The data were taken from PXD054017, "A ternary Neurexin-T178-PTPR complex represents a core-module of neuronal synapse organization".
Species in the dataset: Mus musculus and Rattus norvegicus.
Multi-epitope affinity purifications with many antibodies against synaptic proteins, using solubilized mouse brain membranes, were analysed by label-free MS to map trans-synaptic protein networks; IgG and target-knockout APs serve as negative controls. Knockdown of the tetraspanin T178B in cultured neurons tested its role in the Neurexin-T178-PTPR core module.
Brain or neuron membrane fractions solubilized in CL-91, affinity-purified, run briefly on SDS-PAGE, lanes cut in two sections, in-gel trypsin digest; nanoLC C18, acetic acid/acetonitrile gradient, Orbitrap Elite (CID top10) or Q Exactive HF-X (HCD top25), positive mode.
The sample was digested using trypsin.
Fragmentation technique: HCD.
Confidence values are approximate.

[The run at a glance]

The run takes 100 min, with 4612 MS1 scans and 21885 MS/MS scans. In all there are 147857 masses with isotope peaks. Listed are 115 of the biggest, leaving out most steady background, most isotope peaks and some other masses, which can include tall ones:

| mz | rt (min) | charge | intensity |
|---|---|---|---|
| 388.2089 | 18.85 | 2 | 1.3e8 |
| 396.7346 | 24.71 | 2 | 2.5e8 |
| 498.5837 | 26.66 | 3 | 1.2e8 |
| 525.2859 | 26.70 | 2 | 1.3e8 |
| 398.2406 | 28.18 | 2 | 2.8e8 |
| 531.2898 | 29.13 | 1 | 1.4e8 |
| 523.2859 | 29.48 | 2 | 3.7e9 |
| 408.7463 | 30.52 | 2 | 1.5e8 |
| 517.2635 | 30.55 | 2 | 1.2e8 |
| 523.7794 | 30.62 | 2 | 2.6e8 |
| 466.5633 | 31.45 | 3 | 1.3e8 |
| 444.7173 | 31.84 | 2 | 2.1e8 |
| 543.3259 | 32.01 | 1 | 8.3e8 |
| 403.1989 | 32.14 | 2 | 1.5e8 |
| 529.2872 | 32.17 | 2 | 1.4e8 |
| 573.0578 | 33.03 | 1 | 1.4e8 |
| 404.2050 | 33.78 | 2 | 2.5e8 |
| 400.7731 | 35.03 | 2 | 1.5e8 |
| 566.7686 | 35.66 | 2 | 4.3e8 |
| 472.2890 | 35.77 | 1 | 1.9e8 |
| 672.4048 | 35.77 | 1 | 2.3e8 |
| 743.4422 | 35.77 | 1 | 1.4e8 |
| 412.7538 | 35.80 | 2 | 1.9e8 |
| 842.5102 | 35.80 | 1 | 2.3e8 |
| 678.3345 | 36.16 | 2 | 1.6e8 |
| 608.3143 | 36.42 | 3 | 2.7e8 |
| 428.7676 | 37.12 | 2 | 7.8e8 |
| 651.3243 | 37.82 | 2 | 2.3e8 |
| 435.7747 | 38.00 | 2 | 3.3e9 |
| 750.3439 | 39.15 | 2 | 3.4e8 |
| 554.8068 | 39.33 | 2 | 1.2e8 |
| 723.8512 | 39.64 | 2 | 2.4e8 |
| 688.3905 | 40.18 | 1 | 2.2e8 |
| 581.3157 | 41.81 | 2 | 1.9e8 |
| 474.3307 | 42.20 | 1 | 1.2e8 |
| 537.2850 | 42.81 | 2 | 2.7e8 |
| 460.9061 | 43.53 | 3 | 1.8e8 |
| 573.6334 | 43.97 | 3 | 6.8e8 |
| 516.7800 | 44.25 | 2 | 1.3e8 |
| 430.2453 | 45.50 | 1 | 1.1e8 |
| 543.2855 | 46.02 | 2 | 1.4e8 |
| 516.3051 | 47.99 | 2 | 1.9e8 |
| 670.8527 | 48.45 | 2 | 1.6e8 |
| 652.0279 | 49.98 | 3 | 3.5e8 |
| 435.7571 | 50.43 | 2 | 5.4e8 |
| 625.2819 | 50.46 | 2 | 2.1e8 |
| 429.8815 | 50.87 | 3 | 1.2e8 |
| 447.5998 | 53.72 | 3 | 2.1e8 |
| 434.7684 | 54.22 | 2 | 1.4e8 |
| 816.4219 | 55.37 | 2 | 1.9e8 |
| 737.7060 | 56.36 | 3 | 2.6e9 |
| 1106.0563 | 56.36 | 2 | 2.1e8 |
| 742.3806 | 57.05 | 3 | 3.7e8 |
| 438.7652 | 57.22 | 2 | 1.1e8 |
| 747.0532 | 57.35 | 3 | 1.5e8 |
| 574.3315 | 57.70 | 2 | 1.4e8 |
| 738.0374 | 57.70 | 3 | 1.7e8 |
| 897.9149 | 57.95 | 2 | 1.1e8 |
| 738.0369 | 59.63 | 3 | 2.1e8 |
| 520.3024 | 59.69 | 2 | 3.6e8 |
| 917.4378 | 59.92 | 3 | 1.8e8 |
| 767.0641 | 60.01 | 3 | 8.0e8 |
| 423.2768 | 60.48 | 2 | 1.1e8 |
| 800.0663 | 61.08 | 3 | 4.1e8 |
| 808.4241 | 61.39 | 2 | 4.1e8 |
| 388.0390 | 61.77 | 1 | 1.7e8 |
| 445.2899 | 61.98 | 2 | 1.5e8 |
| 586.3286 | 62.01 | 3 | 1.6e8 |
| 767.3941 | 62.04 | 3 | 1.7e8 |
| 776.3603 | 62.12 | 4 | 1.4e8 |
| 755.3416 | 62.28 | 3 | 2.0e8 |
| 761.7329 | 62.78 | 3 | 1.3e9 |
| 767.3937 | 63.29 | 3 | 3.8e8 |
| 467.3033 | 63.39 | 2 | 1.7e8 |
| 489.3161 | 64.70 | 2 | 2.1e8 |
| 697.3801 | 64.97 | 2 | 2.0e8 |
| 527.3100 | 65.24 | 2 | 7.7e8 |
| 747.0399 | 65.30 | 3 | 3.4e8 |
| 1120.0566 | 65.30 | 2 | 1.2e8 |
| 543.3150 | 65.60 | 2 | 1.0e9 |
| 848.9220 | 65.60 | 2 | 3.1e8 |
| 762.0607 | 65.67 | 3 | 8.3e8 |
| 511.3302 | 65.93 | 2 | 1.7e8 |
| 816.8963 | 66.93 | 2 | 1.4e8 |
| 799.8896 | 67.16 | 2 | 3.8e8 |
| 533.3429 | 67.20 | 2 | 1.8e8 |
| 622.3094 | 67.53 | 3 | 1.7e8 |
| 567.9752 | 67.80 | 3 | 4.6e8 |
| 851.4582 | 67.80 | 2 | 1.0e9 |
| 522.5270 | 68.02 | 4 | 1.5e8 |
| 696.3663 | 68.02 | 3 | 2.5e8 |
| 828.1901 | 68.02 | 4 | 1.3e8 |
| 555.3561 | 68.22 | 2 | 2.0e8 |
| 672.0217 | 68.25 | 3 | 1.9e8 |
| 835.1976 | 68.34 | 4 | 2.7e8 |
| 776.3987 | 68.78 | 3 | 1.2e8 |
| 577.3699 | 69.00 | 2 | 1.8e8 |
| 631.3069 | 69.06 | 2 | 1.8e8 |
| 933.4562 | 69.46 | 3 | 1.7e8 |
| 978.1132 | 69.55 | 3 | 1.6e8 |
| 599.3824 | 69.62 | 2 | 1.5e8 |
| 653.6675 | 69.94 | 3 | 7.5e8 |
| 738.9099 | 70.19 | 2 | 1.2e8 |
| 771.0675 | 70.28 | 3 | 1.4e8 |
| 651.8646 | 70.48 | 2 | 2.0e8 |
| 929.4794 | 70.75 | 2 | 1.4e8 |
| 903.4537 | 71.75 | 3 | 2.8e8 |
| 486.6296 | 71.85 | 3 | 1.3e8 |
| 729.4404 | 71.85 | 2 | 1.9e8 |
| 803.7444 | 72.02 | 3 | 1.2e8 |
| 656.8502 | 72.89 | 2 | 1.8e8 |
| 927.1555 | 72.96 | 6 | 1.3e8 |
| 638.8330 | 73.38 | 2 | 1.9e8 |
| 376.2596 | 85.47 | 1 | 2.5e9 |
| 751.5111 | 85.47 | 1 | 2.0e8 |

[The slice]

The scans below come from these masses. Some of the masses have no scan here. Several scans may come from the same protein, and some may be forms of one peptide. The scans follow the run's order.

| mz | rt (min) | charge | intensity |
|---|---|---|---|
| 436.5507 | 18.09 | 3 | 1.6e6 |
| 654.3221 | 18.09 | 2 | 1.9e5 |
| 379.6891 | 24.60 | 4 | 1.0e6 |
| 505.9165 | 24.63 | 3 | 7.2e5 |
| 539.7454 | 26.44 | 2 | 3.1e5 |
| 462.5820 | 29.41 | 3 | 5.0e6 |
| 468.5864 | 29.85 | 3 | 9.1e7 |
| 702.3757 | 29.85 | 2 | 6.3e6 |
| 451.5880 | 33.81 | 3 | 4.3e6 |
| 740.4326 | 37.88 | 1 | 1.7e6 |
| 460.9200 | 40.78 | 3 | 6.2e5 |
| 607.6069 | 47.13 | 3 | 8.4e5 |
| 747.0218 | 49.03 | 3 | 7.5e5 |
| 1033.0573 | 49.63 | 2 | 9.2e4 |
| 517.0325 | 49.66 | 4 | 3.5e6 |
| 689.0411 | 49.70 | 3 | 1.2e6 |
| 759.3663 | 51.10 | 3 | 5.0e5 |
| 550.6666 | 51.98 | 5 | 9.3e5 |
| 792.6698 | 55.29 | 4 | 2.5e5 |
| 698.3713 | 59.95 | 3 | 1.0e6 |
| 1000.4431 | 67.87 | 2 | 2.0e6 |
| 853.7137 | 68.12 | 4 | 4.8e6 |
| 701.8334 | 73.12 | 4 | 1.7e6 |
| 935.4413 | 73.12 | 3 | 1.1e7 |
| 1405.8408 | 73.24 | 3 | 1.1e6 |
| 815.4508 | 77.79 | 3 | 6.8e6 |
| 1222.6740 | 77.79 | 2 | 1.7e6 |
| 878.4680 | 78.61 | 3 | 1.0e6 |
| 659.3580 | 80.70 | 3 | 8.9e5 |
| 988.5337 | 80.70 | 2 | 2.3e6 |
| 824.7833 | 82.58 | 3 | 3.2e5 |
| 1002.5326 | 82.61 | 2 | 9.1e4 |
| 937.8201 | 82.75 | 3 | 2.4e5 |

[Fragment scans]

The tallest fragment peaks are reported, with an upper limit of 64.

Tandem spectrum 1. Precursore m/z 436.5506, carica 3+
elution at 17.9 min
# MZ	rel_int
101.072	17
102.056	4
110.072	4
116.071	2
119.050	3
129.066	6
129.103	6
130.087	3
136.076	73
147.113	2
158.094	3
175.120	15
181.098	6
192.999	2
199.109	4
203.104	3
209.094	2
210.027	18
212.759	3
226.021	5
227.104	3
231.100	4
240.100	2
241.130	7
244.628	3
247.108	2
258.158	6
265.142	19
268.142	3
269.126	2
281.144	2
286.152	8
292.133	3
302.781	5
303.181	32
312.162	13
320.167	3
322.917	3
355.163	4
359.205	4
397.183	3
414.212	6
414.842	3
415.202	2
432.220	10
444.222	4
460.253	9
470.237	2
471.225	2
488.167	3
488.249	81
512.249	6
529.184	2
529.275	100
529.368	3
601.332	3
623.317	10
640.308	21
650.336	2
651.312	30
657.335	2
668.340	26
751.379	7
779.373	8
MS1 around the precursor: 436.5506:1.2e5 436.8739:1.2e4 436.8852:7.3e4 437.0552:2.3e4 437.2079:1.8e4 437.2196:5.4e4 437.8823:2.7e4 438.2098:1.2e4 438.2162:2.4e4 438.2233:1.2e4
Assigned peaks:
y1 175.120
y2 303.181
y3 432.220
y4 529.275
y4^2 265.142
y5 657.335
b2 258.158
b3 359.205
b4 488.249
b4^2 244.628
b5 651.312
b6 779.373
y1-NH3 158.094
y2-NH3 286.152
y3-H2O 414.212
y4-NH3 512.249
y5-NH3 640.308
y5-H2O^2 320.167
b2-NH3 241.130
b4-H2O 470.237
b4-NH3 471.225
a4 460.253
a5 623.317
a6 751.379
int(PE-CO) 199.109
int(TE-CO) 203.104
int(PE-H2O) 209.094
int(PE) 227.104
int(TE) 231.100
int(YQ) 292.133
int(QPE) 355.163
imm(Q) 101.072
imm(E) 102.056
imm(Y) 136.076
Peptide call: TRTEYQPEQR (99%)

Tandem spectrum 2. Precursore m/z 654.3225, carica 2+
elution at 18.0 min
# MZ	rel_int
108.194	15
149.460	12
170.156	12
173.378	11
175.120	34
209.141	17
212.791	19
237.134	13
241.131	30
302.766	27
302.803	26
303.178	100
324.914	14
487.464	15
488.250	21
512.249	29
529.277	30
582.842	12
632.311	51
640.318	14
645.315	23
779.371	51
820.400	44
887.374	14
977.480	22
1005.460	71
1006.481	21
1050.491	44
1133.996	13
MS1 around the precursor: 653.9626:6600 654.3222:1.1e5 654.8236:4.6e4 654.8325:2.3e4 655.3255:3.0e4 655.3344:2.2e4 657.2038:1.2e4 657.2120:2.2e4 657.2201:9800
The same neutral mass as scan 1, in a different charge state and at about the same time. Recurring here: scan 1's b4, b6, y1, y2 and y4.
Assigned peaks:
y1 175.120
y2 303.178
y4 529.277
y6 820.400
y8 1050.491
b4 488.250
b6 779.371
b8 1005.460
y4-NH3 512.249
b2-NH3 241.131
a8 977.480
precursor-H2O^2 645.315
Peptide call: TRTEYQPEQR (99%)

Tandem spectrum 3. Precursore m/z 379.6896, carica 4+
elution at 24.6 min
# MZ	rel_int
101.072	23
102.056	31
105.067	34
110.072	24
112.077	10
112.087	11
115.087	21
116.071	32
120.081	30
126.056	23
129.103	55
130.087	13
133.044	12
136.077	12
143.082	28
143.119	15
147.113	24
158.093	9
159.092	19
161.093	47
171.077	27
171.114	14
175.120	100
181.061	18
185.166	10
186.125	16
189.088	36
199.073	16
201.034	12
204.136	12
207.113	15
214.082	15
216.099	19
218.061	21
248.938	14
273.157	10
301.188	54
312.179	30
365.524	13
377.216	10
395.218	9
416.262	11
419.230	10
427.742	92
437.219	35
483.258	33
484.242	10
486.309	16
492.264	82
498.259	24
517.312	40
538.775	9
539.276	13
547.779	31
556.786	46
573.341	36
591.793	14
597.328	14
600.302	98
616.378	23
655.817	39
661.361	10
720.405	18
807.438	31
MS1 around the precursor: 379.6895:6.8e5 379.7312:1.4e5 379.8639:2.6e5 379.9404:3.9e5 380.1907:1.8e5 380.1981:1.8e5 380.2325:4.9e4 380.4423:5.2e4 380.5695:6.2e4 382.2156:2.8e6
Assigned peaks:
y1 175.120
y2 312.179
y3 498.259
y4 597.328
y5^2 377.216
y6^2 427.742
y7^2 492.264
y8^2 556.786
y9^2 600.302
b2 189.088
y1-NH3 158.093
y6-NH3^2 419.230
y7-H2O^2 483.258
y8-H2O^2 547.779
y9-NH3^2 591.793
y10-NH3^2 655.817
b2-H2O 171.077
a2 161.093
int(SQ) 216.099
imm(Q) 101.072
imm(E) 102.056
imm(H) 110.072
imm(R-NH3) 112.087
imm(W) 159.092
Peptide call: TSQSEETRVWHR (99%)

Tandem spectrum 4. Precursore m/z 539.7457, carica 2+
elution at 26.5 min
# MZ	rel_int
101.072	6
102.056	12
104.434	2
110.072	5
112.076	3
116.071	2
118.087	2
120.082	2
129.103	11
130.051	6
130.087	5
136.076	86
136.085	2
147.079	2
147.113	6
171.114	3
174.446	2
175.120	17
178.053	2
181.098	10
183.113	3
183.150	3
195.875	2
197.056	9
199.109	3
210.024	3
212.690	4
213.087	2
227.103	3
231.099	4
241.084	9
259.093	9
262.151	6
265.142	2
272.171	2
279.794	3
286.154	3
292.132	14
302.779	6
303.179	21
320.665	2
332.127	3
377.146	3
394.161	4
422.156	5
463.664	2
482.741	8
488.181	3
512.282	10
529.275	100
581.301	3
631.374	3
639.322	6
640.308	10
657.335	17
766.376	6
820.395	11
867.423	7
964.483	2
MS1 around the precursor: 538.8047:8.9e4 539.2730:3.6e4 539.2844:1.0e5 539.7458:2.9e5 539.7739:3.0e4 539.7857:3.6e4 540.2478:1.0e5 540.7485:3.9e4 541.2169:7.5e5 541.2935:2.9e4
Relative to scan 1, this peptide measures about 229.15 Da lighter. The peaks in common include that scan's y1, y2, y4, y4^2 and y5. Moved by the same mass: scan 1's b3 to 130.051 (b1 here), b4 to 259.093 (b2 here), b5 to 422.156 (b3 here).
Assigned peaks:
y1 175.120
y2 303.179
y4 529.275
y4^2 265.142
y5 657.335
y6 820.395
b1 130.051
b2 259.093
b3 422.156
y2-NH3 286.154
y5-H2O 639.322
y5-NH3 640.308
b2-H2O 241.084
a1 102.056
a2 231.099
a3 394.161
int(PE-CO) 199.109
int(PE) 227.103
int(YQ) 292.132
imm(Q) 101.072
imm(Y) 136.076
Peptide call: (+27.99)-TEYQPEQR (90%)

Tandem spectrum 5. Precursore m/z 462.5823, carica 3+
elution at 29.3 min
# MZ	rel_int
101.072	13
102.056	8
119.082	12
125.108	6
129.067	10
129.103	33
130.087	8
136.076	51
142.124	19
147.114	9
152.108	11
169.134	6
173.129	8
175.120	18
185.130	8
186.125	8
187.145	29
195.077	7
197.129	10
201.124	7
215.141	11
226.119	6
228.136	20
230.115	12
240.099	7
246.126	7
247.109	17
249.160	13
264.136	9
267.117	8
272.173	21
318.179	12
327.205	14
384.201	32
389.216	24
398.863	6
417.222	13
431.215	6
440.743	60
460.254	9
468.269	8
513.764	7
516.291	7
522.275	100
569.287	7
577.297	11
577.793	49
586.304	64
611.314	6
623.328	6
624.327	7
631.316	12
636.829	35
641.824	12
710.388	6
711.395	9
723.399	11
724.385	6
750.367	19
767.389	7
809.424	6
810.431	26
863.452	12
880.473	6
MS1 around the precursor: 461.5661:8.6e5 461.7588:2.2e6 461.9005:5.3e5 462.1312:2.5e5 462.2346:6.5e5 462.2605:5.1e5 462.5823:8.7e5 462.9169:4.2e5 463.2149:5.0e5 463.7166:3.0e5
Assigned peaks:
y1 175.120
y2 272.173
y7 767.389
y7^2 384.201
y8 880.473
y8^2 440.743
y9^2 522.275
y10^2 586.304
y11^2 636.829
b2 215.141
y4-NH3 468.269
y7-NH3 750.367
y8-NH3 863.452
y9-NH3^2 513.764
y10-H2O^2 577.297
y10-NH3^2 577.793
b2-H2O 197.129
a2 187.145
int(TQ) 230.115
imm(Q) 101.072
imm(Y) 136.076
Peptide call: LTQYID(-18.01)GQGRPR (85%) or something unlisted (15%)

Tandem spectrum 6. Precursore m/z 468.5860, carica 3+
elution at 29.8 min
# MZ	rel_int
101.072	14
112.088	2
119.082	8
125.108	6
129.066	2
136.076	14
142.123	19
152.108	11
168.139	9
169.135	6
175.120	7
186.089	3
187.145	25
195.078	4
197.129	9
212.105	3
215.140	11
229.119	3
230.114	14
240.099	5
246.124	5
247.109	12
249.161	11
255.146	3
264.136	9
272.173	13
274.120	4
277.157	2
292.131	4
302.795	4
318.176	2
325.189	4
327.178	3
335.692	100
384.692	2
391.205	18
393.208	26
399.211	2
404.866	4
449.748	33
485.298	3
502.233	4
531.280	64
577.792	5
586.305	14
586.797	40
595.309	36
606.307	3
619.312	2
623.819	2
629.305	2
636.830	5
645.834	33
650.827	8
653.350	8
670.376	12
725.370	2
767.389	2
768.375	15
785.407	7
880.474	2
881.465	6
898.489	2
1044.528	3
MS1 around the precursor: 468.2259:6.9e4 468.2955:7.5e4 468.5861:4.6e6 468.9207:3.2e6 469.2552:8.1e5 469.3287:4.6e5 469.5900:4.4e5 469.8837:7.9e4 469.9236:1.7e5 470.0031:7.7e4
Against scan 5, this peptide measures about 18.01 Da heavier. The peaks in common include that scan's b2, y1 and y2. Moved by the same mass, divided by the ion's charge: scan 5's y7 to 785.407, y7^2 to 393.208, y8 to 898.489, y8^2 to 449.748, y9^2 to 531.280.
Assigned peaks:
y1 175.120
y2 272.173
y4 485.298
y6 670.376
y6^2 335.692
y7 785.407
y7^2 393.208
y8 898.489
y8^2 449.748
y9^2 531.280
y10^2 595.309
y11^2 645.834
b2 215.140
y2-NH3 255.146
y6-NH3 653.350
y6-NH3^2 327.178
y7-H2O 767.389
y7-NH3 768.375
y7-NH3^2 384.692
y8-H2O 880.474
y8-NH3 881.465
y9-NH3 1044.528
y10-H2O^2 586.305
y10-NH3^2 586.797
y11-H2O^2 636.830
b2-H2O 197.129
b3-H2O 325.189
a2 187.145
int(GQ) 186.089
int(TQ-H2O) 212.105
int(ID) 229.119
int(TQ) 230.114
int(YI-CO) 249.161
int(QY-CO) 264.136
int(YI) 277.157
int(QY) 292.131
int(GQGR) 399.211
imm(Q) 101.072
imm(R-NH3) 112.088
imm(Y) 136.076
Peptide call: LTQYIDGQGRPR (99%)

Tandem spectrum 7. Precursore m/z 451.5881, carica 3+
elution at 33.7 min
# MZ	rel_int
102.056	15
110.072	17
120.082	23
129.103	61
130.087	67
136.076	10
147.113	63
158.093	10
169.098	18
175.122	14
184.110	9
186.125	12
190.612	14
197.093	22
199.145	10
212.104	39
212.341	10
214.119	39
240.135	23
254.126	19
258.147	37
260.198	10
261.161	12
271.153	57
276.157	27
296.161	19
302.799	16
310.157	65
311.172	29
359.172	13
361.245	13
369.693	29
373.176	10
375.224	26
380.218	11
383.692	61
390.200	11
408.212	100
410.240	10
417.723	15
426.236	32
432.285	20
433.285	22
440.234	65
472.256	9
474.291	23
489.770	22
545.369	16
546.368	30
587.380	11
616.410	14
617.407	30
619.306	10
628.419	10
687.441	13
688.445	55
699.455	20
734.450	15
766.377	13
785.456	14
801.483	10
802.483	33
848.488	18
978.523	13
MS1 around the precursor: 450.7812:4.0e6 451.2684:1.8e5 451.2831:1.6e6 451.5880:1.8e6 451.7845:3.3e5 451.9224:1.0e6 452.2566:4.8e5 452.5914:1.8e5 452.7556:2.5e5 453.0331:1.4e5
Assigned peaks:
y1 147.113
y2 276.157
y3 375.224
y4 474.291
y5 587.380
y6 734.450
y7 848.488
b2 271.153
b3 408.212
b5 619.306
b5^2 310.157
b6 766.377
b6^2 383.692
b7^2 440.234
b8 978.523
b8^2 489.770
y1-H2O 129.103
y1-NH3 130.087
y2-H2O 258.147
b2-NH3 254.126
b3-H2O 390.200
a3 380.218
int(PN-CO) 184.110
int(VV) 199.145
int(PN) 212.104
int(FL) 261.161
int(PNF) 359.172
int(PNFL) 472.256
imm(E) 102.056
imm(H) 110.072
imm(F) 120.082
Peptide call: NRHPNFLVVEK (99%)

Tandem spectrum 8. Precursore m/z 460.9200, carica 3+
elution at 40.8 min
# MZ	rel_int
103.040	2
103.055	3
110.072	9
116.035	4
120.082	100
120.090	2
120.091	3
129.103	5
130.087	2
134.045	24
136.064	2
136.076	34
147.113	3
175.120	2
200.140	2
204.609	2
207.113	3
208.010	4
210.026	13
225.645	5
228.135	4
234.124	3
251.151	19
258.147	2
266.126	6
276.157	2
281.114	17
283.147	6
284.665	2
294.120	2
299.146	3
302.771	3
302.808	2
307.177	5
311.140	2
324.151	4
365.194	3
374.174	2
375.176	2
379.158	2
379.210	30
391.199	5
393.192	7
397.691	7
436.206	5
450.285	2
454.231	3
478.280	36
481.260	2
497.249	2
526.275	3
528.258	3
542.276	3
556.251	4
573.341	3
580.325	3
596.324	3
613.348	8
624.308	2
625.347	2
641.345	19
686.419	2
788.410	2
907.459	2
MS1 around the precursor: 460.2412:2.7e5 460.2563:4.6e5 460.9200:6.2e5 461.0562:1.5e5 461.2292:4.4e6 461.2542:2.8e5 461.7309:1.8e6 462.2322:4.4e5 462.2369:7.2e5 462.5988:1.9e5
Relative to scan 7, the neutral mass is about 28.00 Da heavier. The peaks in common include scan 7's y1 and y2. Moved by the same mass, divided by the ion's charge: scan 7's b2 to 299.146, b3 to 436.206, b5^2 to 324.151, b6^2 to 397.691, b7^2 to 454.231.
Assigned peaks:
y1 147.113
y2 276.157
b2 299.146
b3 436.206
b5^2 324.151
b6^2 397.691
b7 907.459
b7^2 454.231
y1-H2O 129.103
y1-NH3 130.087
y2-H2O 258.147
imm(H) 110.072
imm(F) 120.082
Peptide call: (+27.99)-NRHPNFLVVEK (55%) or something unlisted (45%)

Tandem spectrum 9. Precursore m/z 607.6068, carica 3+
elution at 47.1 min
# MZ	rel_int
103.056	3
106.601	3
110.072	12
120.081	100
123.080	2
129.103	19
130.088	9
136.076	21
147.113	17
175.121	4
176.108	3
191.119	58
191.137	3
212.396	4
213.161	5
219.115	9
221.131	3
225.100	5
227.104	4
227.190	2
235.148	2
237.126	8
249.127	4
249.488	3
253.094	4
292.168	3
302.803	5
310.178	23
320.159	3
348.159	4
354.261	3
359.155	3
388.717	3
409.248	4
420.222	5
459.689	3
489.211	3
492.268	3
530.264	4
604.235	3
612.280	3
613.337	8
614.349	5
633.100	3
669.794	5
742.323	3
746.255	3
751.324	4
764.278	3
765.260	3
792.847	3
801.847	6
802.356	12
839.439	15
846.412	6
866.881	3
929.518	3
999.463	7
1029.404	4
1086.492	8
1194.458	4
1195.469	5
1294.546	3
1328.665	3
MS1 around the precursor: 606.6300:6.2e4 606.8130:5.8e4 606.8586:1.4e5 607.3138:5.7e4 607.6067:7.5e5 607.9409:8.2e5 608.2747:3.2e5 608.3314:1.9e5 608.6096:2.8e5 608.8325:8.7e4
Assigned peaks:
y1 147.113
y2 310.178
y3 409.248
y5 613.337
y7 839.439
y7^2 420.222
y8 999.463
y9 1086.492
y10^2 612.280
y11^2 669.794
y12^2 751.324
y13^2 801.847
b2 219.115
b3 320.159
y1-H2O 129.103
y1-NH3 130.088
y12-H2O^2 742.323
y13-H2O^2 792.847
y14-NH3^2 866.881
b6-H2O^2 359.155
a2 191.119
a3 292.168
int(HS) 225.100
int(PE) 227.104
int(DH) 253.094
int(PEGFV) 530.264
imm(H) 110.072
imm(F) 120.081
imm(Y) 136.076
y13^2 13C 802.356
Peptide call: AFTYDHSC(+57.02)PEGFVYK (99%)

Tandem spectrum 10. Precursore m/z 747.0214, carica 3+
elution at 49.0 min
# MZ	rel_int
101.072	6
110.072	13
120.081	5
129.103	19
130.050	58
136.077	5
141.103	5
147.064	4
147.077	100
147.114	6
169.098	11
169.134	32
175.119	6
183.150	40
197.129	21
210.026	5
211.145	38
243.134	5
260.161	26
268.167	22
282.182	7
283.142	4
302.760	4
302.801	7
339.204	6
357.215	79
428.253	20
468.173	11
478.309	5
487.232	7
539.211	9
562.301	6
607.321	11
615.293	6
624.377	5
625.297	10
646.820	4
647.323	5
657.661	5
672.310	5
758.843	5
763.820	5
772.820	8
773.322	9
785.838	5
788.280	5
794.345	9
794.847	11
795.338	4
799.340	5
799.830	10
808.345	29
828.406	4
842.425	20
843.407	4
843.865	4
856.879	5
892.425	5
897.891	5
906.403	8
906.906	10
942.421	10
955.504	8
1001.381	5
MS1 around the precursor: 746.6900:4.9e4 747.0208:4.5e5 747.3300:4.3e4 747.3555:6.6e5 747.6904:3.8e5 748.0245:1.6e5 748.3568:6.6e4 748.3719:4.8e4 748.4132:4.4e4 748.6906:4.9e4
Assigned peaks:
y1 147.077
y2 260.161
y3 357.215
y4 428.253
y6 624.377
b4 487.232
b5 615.293
b7 828.406
b10^2 625.297
b13^2 772.820
b14^2 808.345
b15^2 856.879
b16^2 906.403
y1-NH3 130.050
y2-NH3 243.134
y3-H2O 339.204
b3-H2O 283.142
b13-H2O^2 763.820
b14-H2O^2 799.340
b14-NH3^2 799.830
b16-NH3^2 897.891
int(AP-CO) 141.103
int(AP) 169.098
int(PV-CO) 169.134
int(PL-CO) 183.150
int(PV) 197.129
int(PL) 211.145
int(APV) 268.167
int(APL) 282.182
imm(Q) 101.072
imm(H) 110.072
imm(F) 120.081
b13^2 13C 773.322
b16^2 13C 906.906
Peptide call: DGKWQNVHFHC(+47.98)SGAPVAPLQ (85%) or something unlisted (15%)

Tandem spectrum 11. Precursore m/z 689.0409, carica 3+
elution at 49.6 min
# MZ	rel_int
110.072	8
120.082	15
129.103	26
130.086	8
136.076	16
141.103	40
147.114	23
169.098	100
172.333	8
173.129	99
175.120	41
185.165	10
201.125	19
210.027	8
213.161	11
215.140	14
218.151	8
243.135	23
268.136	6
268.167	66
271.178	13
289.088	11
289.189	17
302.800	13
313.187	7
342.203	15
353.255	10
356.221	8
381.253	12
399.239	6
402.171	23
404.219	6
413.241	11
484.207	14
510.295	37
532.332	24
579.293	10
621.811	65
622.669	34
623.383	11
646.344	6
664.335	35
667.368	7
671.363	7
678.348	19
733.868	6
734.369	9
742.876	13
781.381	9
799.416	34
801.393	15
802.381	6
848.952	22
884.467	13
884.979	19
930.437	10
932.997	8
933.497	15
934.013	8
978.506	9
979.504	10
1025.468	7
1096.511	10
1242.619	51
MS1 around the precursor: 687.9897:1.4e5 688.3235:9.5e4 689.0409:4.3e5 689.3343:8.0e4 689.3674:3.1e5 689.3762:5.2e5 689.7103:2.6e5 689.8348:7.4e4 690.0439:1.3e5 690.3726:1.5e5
Assigned peaks:
y1 147.114
y2 218.151
y3 289.189
y4 404.219
y6 664.335
y7 801.393
y8 930.437
y11 1242.619
y11^2 621.811
y12^2 678.348
y13^2 742.876
y14^2 799.416
y15^2 848.952
y16^2 884.467
y17^2 932.997
b2 201.125
y1-H2O 129.103
y1-NH3 130.086
y3-H2O 271.178
y13-H2O^2 733.868
y13-NH3^2 734.369
a2 173.129
int(PA-CO) 141.103
int(PA) 169.098
int(VL-CO) 185.165
int(VL) 213.161
int(LE-CO) 215.140
int(LE) 243.135
int(PAV) 268.167
int(PSK) 313.187
int(VLE) 342.203
int(LEI) 356.221
int(IPAV) 381.253
int(AVLE) 413.241
int(PAVLE) 510.295
int(PSKEH) 579.293
int(PAVLEI) 623.383
imm(H) 110.072
imm(Y) 136.076
y17^2 13C 933.497
Peptide call: SIPAVLEIPSKEHPYDAAK (99%)

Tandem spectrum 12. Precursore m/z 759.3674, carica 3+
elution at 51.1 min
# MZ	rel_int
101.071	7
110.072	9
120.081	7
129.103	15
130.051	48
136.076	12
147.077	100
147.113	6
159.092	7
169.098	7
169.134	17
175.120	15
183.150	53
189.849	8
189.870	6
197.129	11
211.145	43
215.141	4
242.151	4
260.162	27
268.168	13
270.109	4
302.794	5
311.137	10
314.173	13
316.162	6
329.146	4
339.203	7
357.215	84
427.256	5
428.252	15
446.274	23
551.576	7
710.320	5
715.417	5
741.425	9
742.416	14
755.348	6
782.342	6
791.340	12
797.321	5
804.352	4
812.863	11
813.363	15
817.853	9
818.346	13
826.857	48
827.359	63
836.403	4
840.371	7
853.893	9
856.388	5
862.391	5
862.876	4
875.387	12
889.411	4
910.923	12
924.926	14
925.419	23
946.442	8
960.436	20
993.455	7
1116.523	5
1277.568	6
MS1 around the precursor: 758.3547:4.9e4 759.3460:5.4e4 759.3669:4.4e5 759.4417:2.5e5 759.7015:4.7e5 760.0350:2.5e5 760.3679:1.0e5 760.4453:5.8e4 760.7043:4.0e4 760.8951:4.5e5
Assigned peaks:
y1 147.077
y2 260.162
y3 357.215
y4 428.252
b3 329.146
b7 856.388
b8 993.455
b10 1277.568
b13^2 791.340
b14^2 826.857
b15^2 875.387
b16^2 924.926
b17^2 960.436
y1-NH3 130.051
y2-H2O 242.151
y3-H2O 339.203
b3-H2O 311.137
b13-H2O^2 782.342
b14-H2O^2 817.853
b14-NH3^2 818.346
int(AP) 169.098
int(PV-CO) 169.134
int(PL-CO) 183.150
int(PV) 197.129
int(PL) 211.145
int(APV) 268.168
imm(Q) 101.071
imm(H) 110.072
imm(F) 120.081
imm(W) 159.092
b14^2 13C 827.359
b16^2 13C 925.419
Peptide call: (+27.99)-DGKWQNVHFHC(+57.02)SGAPVAPLQ (45%) or DGK(+27.99)WQNVHFHC(+57.02)SGAPVAPLQ (35%) or something unlisted (20%)

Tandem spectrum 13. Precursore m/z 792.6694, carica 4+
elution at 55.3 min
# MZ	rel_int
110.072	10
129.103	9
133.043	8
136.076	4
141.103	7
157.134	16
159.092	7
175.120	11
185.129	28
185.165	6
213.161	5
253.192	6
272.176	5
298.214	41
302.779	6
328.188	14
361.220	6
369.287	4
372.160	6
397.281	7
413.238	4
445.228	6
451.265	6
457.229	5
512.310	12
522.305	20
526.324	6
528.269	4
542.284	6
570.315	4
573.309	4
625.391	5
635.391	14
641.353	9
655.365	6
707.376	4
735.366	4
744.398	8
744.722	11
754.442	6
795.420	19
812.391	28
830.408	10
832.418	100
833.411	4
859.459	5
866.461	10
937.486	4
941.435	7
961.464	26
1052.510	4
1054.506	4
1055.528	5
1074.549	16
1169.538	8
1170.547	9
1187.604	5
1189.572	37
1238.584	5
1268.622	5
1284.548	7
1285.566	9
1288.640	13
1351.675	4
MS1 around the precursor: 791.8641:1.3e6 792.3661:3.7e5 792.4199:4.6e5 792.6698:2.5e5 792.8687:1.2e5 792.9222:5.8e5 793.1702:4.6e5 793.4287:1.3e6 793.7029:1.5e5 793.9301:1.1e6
Assigned peaks: -
Peptide call: unidentified

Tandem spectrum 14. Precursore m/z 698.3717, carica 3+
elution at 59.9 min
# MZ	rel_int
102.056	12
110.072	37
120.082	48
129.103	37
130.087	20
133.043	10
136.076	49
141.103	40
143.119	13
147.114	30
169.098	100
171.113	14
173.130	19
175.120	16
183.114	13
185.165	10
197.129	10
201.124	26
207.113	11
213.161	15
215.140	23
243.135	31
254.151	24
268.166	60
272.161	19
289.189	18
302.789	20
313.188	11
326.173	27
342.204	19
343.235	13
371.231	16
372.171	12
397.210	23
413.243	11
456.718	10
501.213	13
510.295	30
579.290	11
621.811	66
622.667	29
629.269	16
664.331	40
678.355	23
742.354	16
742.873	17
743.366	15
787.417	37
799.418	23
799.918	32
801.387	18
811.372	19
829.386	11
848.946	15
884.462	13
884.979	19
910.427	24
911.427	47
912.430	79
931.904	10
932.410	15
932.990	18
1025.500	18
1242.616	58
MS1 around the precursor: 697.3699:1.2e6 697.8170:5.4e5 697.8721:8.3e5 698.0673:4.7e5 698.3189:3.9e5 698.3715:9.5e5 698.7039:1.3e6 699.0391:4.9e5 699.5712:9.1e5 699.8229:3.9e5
Against scan 11, this peptide measures about 27.99 Da heavier. Shared peaks include scan 11's y11, y11^2, y12^2, y13^2, y14^2, y15^2, y16^2 and y17^2.
Assigned peaks:
y1 147.114
y3 289.189
y6 664.331
y7 801.387
y11 1242.616
y11^2 621.811
y12^2 678.355
y13^2 742.873
y14^2 799.418
y15^2 848.946
y16^2 884.462
y17^2 932.990
b3 326.173
b4 397.210
y1-H2O 129.103
y1-NH3 130.087
y3-NH3 272.161
y8-H2O 912.430
y8-H2O^2 456.718
a2 201.124
int(PAV) 268.166
int(PSK) 313.188
int(VLE) 342.204
int(AVLE) 413.243
int(PAVLE) 510.295
int(PSKEH) 579.290
imm(E) 102.056
imm(H) 110.072
imm(Y) 136.076
y14^2 13C 799.918
Peptide call: (+27.99)-SIPAVLEIPSKEHPYDAAK (85%) or something unlisted (15%)

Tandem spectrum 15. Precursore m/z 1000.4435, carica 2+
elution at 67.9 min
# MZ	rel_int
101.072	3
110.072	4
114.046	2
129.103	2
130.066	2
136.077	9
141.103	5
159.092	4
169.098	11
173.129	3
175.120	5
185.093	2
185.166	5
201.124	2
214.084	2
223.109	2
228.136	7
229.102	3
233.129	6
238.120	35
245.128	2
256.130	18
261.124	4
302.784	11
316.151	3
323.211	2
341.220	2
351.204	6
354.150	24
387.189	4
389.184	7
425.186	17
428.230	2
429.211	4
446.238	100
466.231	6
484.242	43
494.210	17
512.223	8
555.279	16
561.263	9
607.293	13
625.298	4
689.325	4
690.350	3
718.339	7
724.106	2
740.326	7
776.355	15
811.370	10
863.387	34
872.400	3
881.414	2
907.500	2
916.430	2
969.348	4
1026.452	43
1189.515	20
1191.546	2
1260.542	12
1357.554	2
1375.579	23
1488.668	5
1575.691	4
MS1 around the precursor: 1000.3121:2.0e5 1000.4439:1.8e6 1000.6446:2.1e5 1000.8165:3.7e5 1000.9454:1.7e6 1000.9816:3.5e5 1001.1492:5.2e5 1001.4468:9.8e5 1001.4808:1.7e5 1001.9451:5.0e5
Assigned peaks:
y1 175.120
y4 446.238
y5 561.263
y6 689.325
y7 776.355
y8 863.387
y9 1026.452
y10 1189.515
y11 1260.542
y12 1375.579
y13 1488.668
y14 1575.691
y16^2 872.400
b3 354.150
b4 425.186
b5 512.223
b6 625.298
b7 740.326
b8 811.370
y2-NH3 245.128
y4-H2O 428.230
y4-NH3 429.211
y12-H2O 1357.554
b5-H2O 494.210
b6-H2O 607.293
a2 229.102
int(PA-CO) 141.103
int(PA) 169.098
int(SL-CO) 173.129
int(PS) 185.093
int(SL) 201.124
int(PAS-H2O) 238.120
int(PAS) 256.130
int(SLD) 316.151
int(ASLD) 387.189
int(PASLD) 484.242
int(PASLDA) 555.279
imm(Q) 101.072
imm(Y) 136.077
Peptide call: C(+39.99)IPASLDAYYSSQDPSSR (75%) or something unlisted (25%)

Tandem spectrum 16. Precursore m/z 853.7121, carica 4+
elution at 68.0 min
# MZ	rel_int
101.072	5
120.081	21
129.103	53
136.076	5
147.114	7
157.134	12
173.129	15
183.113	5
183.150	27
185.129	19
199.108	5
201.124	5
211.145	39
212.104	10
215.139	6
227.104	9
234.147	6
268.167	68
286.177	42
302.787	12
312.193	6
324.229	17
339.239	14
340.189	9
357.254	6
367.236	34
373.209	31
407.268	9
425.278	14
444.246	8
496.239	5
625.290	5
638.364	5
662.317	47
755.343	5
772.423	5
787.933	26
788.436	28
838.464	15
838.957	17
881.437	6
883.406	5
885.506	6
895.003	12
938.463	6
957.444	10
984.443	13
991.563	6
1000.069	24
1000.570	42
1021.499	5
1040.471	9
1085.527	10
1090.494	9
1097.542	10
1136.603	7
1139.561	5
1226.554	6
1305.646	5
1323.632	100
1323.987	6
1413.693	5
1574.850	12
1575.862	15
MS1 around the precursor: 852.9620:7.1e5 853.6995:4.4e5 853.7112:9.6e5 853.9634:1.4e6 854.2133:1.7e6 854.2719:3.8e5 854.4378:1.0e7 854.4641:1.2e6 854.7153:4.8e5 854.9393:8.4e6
Assigned peaks:
y1 147.114
y3 373.209
y4 444.246
y7 772.423
y8 885.506
y10 1136.603
y14 1574.850
y14^2 787.933
y15^2 838.464
y16^2 895.003
y18^2 1000.069
b9 881.437
b10 938.463
b11 1085.527
b14 1413.693
y1-H2O 129.103
y18-NH3^2 991.563
a2 101.072
int(ITP) 312.193
int(PLI) 324.229
int(PLE) 340.189
int(PLIT) 425.278
imm(F) 120.081
y14^2 13C 788.436
y18^2 13C 1000.570
y14 13C 1575.862
Peptide call: GAKPPSVEDGFQTVPLITPLEVNHLQLSAPEK (90%)
Likely also present: ALTVPELTQQMFDSK (2+, m/z 854.44): b2 185.129, y2 234.147, b3 286.177, y4 496.239, y6 755.343, y7 883.406, y8 984.443, y11 1323.632

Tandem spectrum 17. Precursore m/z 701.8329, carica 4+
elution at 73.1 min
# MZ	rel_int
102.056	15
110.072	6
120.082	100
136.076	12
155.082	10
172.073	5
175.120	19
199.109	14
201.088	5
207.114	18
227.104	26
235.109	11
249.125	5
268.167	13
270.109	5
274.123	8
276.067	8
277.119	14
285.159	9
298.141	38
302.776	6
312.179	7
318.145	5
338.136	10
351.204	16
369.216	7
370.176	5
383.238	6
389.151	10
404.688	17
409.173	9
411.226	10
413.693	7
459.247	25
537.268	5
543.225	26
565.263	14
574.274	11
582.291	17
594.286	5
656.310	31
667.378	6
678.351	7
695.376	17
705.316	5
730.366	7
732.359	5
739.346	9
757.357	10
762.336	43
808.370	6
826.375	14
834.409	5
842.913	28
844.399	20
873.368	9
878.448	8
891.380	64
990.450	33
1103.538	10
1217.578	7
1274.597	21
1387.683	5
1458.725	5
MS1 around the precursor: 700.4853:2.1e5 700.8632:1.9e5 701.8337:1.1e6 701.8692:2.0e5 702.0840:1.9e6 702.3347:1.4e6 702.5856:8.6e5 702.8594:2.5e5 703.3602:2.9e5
Assigned peaks:
y1 175.120
y2 312.179
y3 459.247
y4 574.274
y5 705.316
y6 762.336
y7 891.380
y8 990.450
y9 1103.538
y10 1217.578
y11 1274.597
y12 1387.683
y13 1458.725
y15^2 842.913
b2 274.123
b3 389.151
b5 543.225
b6 656.310
b7 757.357
y7-H2O 873.368
b7-H2O 739.346
b8-H2O 826.375
int(PG) 155.082
int(GN) 172.073
int(EP-CO) 199.109
int(EA) 201.088
int(SF-CO) 207.114
int(EP) 227.104
int(SF) 235.109
int(FE-CO) 249.125
int(PGL) 268.167
int(DPG) 270.109
int(C(+57.02)D) 276.067
int(FE) 277.119
int(LGN) 285.159
int(PEA) 298.141
int(PGLT) 369.216
int(PEAL) 411.226
int(PEALGN) 582.291
imm(E) 102.056
imm(H) 110.072
imm(F) 120.082
Peptide call: IC(+57.02)DPGLTSFEPEALGNLVEGMDFHR (99%)

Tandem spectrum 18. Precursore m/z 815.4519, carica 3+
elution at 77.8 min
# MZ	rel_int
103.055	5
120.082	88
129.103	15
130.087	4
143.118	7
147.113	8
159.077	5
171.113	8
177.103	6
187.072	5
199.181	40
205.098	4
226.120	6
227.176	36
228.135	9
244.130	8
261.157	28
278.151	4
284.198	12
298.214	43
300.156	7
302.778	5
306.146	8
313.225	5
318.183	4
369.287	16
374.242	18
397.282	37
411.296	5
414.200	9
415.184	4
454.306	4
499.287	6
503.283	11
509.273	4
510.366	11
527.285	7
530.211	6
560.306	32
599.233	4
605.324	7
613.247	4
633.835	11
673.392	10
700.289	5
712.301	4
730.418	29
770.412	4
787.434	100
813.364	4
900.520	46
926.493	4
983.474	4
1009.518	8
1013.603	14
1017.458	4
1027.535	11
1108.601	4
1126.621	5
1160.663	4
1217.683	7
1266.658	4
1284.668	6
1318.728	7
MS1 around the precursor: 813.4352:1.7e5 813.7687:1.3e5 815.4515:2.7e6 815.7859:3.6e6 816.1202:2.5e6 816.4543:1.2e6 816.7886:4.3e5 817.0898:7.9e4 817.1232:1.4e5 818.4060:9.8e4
Assigned peaks:
y1 147.113
y2 261.157
y3 374.242
y4 503.283
y5 560.306
y6 673.392
y7 730.418
y8 787.434
y9 900.520
y10 1013.603
y11 1160.663
y12 1217.683
y13 1318.728
b2 227.176
b3 298.214
b4 397.282
b5 510.366
b9 926.493
b10 1027.535
b13 1284.668
y1-H2O 129.103
y1-NH3 130.087
y2-NH3 244.130
y8-NH3 770.412
b10-H2O 1009.518
b11-H2O 1108.601
b13-H2O 1266.658
a2 199.181
a4 369.287
int(AV-CO) 143.118
int(TG) 159.077
int(AV) 171.113
int(GF-CO) 177.103
int(GE) 187.072
int(GF) 205.098
int(LN) 228.135
int(IAV) 284.198
int(IGE) 300.156
int(TGF) 306.146
int(GFL) 318.183
int(GELN) 414.200
int(IGDE) 415.184
imm(F) 120.082
Peptide call: LIAVIGDEDTVTGFLLGGIGELNK (99%)

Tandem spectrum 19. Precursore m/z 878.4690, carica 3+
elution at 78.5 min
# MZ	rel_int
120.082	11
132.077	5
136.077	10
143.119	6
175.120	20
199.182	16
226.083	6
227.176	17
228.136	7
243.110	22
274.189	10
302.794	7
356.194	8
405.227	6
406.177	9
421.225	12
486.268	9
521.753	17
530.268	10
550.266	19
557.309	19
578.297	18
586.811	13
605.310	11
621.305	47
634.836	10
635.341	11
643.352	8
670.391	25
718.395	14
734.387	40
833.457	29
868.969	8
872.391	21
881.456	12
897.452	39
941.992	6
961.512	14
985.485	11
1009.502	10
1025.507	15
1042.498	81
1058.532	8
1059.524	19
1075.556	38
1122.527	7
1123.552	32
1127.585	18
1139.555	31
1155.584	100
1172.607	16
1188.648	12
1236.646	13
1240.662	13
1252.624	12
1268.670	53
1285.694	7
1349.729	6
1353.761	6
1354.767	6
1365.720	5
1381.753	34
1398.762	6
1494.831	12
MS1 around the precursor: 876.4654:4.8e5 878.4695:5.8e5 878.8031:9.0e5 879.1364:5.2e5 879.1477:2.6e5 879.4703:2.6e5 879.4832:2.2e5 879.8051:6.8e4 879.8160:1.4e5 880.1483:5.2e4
Assigned peaks:
y1 175.120
y2 274.189
y3 421.225
y4 550.266
y5 621.305
y6 734.387
y7 897.452
y8 1025.507
y9 1139.555
y10 1252.624
y11 1365.720
b7 872.391
b8 985.485
b9 1042.498
b9^2 521.753
b10 1155.584
b10^2 578.297
b11 1268.670
b11^2 634.836
b12 1381.753
b13 1494.831
b15^2 868.969
y4-CH4SO 486.268
y5-CH4SO 557.309
y6-CH4SO 670.391
y7-CH4SO 833.457
y8-CH4SO 961.512
y9-CH4SO 1075.556
y9-NH3 1122.527
y10-CH4SO 1188.648
b16-NH3^2 941.992
a10 1127.585
a12 1353.761
int(II-CO) 199.182
int(II) 227.176
int(LN) 228.136
int(NQ) 243.110
int(INQ) 356.194
imm(F) 120.082
imm(Y) 136.077
b11^2 13C 635.341
a12 13C 1354.767
Peptide call: (-17.03)-QFLNRDDIGIILINQYIAEM(+15.99)VR (99%)

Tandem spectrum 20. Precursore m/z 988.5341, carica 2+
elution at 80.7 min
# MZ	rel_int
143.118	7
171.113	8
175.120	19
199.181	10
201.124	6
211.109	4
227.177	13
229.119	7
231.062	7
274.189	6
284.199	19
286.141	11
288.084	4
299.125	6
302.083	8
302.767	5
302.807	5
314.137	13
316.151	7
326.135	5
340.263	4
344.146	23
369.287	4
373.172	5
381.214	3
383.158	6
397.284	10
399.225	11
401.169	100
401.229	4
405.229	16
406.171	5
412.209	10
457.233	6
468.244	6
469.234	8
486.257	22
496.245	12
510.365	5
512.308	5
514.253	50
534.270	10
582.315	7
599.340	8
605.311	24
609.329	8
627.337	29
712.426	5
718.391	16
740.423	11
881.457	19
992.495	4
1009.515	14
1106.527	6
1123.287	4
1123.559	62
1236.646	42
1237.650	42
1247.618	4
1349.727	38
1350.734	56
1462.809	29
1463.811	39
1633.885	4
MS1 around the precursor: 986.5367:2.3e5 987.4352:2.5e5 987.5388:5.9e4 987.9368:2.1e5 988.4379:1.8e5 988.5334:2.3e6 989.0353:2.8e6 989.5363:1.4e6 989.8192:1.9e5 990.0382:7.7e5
Assigned peaks:
y1 175.120
y2 274.189
y3 405.229
y4 534.270
y5 605.311
y6 718.391
y7 881.457
y8 1009.515
y9 1123.559
y10 1236.646
y11 1349.727
y12 1462.809
b2 231.062
b3 344.146
b4 401.169
b5 514.253
b6 627.337
b7 740.423
y8-NH3 992.495
y9-NH3 1106.527
b3-H2O 326.135
b4-H2O 383.158
b5-H2O 496.245
b6-H2O 609.329
a3 316.151
a4 373.172
a5 486.257
a6 599.340
a7 712.426
int(IG-CO) 143.118
int(IG) 171.113
int(II-CO) 199.181
int(DI-CO) 201.124
int(II) 227.177
int(DI) 229.119
int(IGI) 284.199
int(DIG) 286.141
int(IIL) 340.263
int(IGII) 397.284
int(DIGI) 399.225
int(NQY) 406.171
y10 13C 1237.650
y11 13C 1350.734
y12 13C 1463.811
Peptide call: DDIGIILINQYIAEMVR (99%)

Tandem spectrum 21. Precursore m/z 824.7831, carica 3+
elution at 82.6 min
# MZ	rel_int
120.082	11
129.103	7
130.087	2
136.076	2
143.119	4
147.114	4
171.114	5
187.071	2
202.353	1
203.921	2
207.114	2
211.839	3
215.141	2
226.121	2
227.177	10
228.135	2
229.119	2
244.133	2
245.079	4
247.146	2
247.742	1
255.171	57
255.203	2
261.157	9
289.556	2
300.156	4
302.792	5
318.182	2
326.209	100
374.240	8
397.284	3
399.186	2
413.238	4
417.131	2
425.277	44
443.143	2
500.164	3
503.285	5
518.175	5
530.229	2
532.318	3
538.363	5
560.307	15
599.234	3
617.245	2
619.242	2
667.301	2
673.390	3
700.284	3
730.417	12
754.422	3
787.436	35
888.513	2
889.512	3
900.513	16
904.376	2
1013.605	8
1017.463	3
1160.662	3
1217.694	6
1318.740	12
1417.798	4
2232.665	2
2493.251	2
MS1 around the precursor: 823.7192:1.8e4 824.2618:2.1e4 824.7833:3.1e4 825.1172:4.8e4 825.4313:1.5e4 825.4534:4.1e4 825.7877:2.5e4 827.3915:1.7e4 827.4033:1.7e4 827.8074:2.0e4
Relative to scan 18, the neutral mass is about 27.99 Da heavier. The peaks in common include that scan's y6, y7, y8, y9, y10, y11, y12 and y13. Shifted by that mass: that scan's b2 to 255.171, b3 to 326.209, b4 to 425.277, b5 to 538.363.
Assigned peaks:
y1 147.114
y2 261.157
y3 374.240
y4 503.285
y5 560.307
y6 673.390
y7 730.417
y8 787.436
y9 900.513
y10 1013.605
y11 1160.662
y12 1217.694
y13 1318.740
y14 1417.798
b2 255.171
b3 326.209
b4 425.277
b5 538.363
y1-H2O 129.103
y1-NH3 130.087
y2-NH3 244.133
a2 227.177
a4 397.284
int(AV-CO) 143.119
int(AV) 171.114
int(GE) 187.071
int(LN) 228.135
int(DE) 245.079
int(IGE) 300.156
int(GFL) 318.182
int(IGEL) 413.238
imm(F) 120.082
Peptide call: (+27.99)-LIAVIGDEDTVTGFLLGGIGELNK (90%)

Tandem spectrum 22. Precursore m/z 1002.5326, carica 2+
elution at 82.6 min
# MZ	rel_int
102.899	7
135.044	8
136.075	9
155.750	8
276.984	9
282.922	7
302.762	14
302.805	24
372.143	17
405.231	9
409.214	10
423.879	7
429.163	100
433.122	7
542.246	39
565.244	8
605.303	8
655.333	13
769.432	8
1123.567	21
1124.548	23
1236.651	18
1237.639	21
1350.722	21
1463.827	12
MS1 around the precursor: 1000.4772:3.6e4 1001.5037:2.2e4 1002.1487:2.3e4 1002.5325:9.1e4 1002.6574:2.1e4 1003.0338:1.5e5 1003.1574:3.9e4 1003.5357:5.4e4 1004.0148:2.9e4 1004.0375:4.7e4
Compared with scan 20, the neutral mass is about 28.00 Da heavier. Recurring here: that scan's y3, y5, y9 and y10. Moved by the same mass: scan 20's b3 to 372.143, b4 to 429.163, b5 to 542.246, b6 to 655.333.
Assigned peaks:
y3 405.231
y5 605.303
y9 1123.567
y10 1236.651
b3 372.143
b4 429.163
b5 542.246
b6 655.333
imm(Y) 136.075
Peptide call: (+27.99)-DDIGIILINQYIAEMVR (90%)

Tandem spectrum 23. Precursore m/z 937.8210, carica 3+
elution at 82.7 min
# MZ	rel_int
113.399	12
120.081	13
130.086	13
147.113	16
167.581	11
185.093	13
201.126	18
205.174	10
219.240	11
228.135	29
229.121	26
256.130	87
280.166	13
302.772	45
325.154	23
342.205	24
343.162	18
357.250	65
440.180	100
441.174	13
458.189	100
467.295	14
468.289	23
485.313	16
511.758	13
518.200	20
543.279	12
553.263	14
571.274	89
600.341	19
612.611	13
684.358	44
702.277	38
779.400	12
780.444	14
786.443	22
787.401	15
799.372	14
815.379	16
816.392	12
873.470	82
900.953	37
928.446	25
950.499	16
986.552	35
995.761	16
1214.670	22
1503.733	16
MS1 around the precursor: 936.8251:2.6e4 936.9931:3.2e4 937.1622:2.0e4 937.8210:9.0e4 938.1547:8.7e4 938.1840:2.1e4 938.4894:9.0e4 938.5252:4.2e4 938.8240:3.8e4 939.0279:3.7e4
Assigned peaks:
y1 147.113
y3 357.250
y4 485.313
y5 600.341
y7 786.443
y8 873.470
y9 986.552
y11 1214.670
y13 1503.733
y16^2 900.953
y17^2 950.499
b2 256.130
b3 343.162
b4 458.189
b5 571.274
b6 684.358
b7 799.372
y1-NH3 130.086
y4-NH3 468.289
b3-H2O 325.154
b4-H2O 440.180
b5-H2O 553.263
a2 228.135
a5 543.279
int(PS) 185.093
int(LS) 201.126
int(DL) 229.121
int(DLI) 342.205
int(PSLC(+57.02)ED) 702.277
Peptide call: (+27.99)-NLSDLIDLVPSLC(+57.02)EDLLSSVDQPLK (90%)

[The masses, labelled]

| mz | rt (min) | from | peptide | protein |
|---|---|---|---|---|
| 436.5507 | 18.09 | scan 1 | TRTEYQPEQR | Nsg2 |
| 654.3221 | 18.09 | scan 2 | TRTEYQPEQR | Nsg2 |
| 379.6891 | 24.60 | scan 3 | TSQSEETRVWHR | Camk2b (or a close relative) |
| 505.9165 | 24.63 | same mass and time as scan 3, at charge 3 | TSQSEETRVWHR | Camk2b (or a close relative) |
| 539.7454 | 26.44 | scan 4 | (+27.99)-TEYQPEQR | Nsg2 |
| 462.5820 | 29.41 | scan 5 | LTQYID(-18.01)GQGRPR | Camk2b (or a close relative) |
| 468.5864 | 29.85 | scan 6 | LTQYIDGQGRPR | Camk2b (or a close relative) |
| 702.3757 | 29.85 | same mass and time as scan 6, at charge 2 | LTQYIDGQGRPR | Camk2b (or a close relative) |
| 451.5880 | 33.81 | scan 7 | NRHPNFLVVEK | Atp6v1f |
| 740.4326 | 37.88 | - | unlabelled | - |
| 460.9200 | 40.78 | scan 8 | (+27.99)-NRHPNFLVVEK (uncertain) | Atp6v1f, if the peptide is right |
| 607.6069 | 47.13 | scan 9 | AFTYDHSC(+57.02)PEGFVYK | Nsg2 |
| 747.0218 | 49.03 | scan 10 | DGKWQNVHFHC(+47.98)SGAPVAPLQ | Camk2b |
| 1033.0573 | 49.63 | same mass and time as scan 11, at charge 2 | SIPAVLEIPSKEHPYDAAK | Atp6v1f |
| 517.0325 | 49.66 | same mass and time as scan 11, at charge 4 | SIPAVLEIPSKEHPYDAAK | Atp6v1f |
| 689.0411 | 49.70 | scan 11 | SIPAVLEIPSKEHPYDAAK | Atp6v1f |
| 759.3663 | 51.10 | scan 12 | (+27.99)-DGKWQNVHFHC(+57.02)SGAPVAPLQ (only a guess) | Camk2b, if the peptide is right |
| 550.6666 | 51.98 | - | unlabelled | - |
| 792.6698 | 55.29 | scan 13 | unlabelled | - |
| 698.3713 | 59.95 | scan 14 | (+27.99)-SIPAVLEIPSKEHPYDAAK | Atp6v1f |
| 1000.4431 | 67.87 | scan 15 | C(+39.99)IPASLDAYYSSQDPSSR (uncertain) | Nsg2, if the peptide is right |
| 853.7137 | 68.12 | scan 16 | GAKPPSVEDGFQTVPLITPLEVNHLQLSAPEK | Nsg2 |
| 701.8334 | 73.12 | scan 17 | IC(+57.02)DPGLTSFEPEALGNLVEGMDFHR | Camk2b |
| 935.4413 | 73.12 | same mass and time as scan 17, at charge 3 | IC(+57.02)DPGLTSFEPEALGNLVEGMDFHR | Camk2b |
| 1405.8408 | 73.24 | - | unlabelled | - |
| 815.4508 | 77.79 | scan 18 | LIAVIGDEDTVTGFLLGGIGELNK | Atp6v1f |
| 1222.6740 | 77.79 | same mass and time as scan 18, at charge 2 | LIAVIGDEDTVTGFLLGGIGELNK | Atp6v1f |
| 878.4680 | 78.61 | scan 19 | (-17.03)-QFLNRDDIGIILINQYIAEM(+15.99)VR | Atp6v1f |
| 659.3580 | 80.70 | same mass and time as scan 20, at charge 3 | DDIGIILINQYIAEMVR | Atp6v1f |
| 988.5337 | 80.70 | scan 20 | DDIGIILINQYIAEMVR | Atp6v1f |
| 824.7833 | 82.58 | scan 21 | (+27.99)-LIAVIGDEDTVTGFLLGGIGELNK | Atp6v1f |
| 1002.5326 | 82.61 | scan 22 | (+27.99)-DDIGIILINQYIAEMVR | Atp6v1f |
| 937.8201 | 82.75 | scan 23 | (+27.99)-NLSDLIDLVPSLC(+57.02)EDLLSSVDQPLK | Capzb |

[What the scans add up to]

- Scans 1, 2, 4, 9 and 16: 4 peptides of Neuronal vesicle trafficking-associated protein 2 (Nsg2, Q3KR51, Rattus norvegicus). These scans cover residues 12-43, 48-57 and 94-108 of its 171 residues. Scan 15 may belong here too.
- Scans 3, 5, 6, 10 and 17: 4 peptides of Calcium/calmodulin-dependent protein kinase type II subunit beta (Camk2b, P28652, Mus musculus). These scans cover residues 436-460, 498-521 and 523-542 of its 542 residues. 2 of the peptides could also come from a close relative. Scan 12 may belong here too.
- Scans 7, 11, 14, 18, 19, 20, 21 and 22: 5 peptides of V-type proton ATPase subunit F (Atp6v1f, Q9D1K2, Mus musculus). These scans cover residues 7-41, 54-75 and 84-102 of its 119 residues. Scan 8 may belong here too.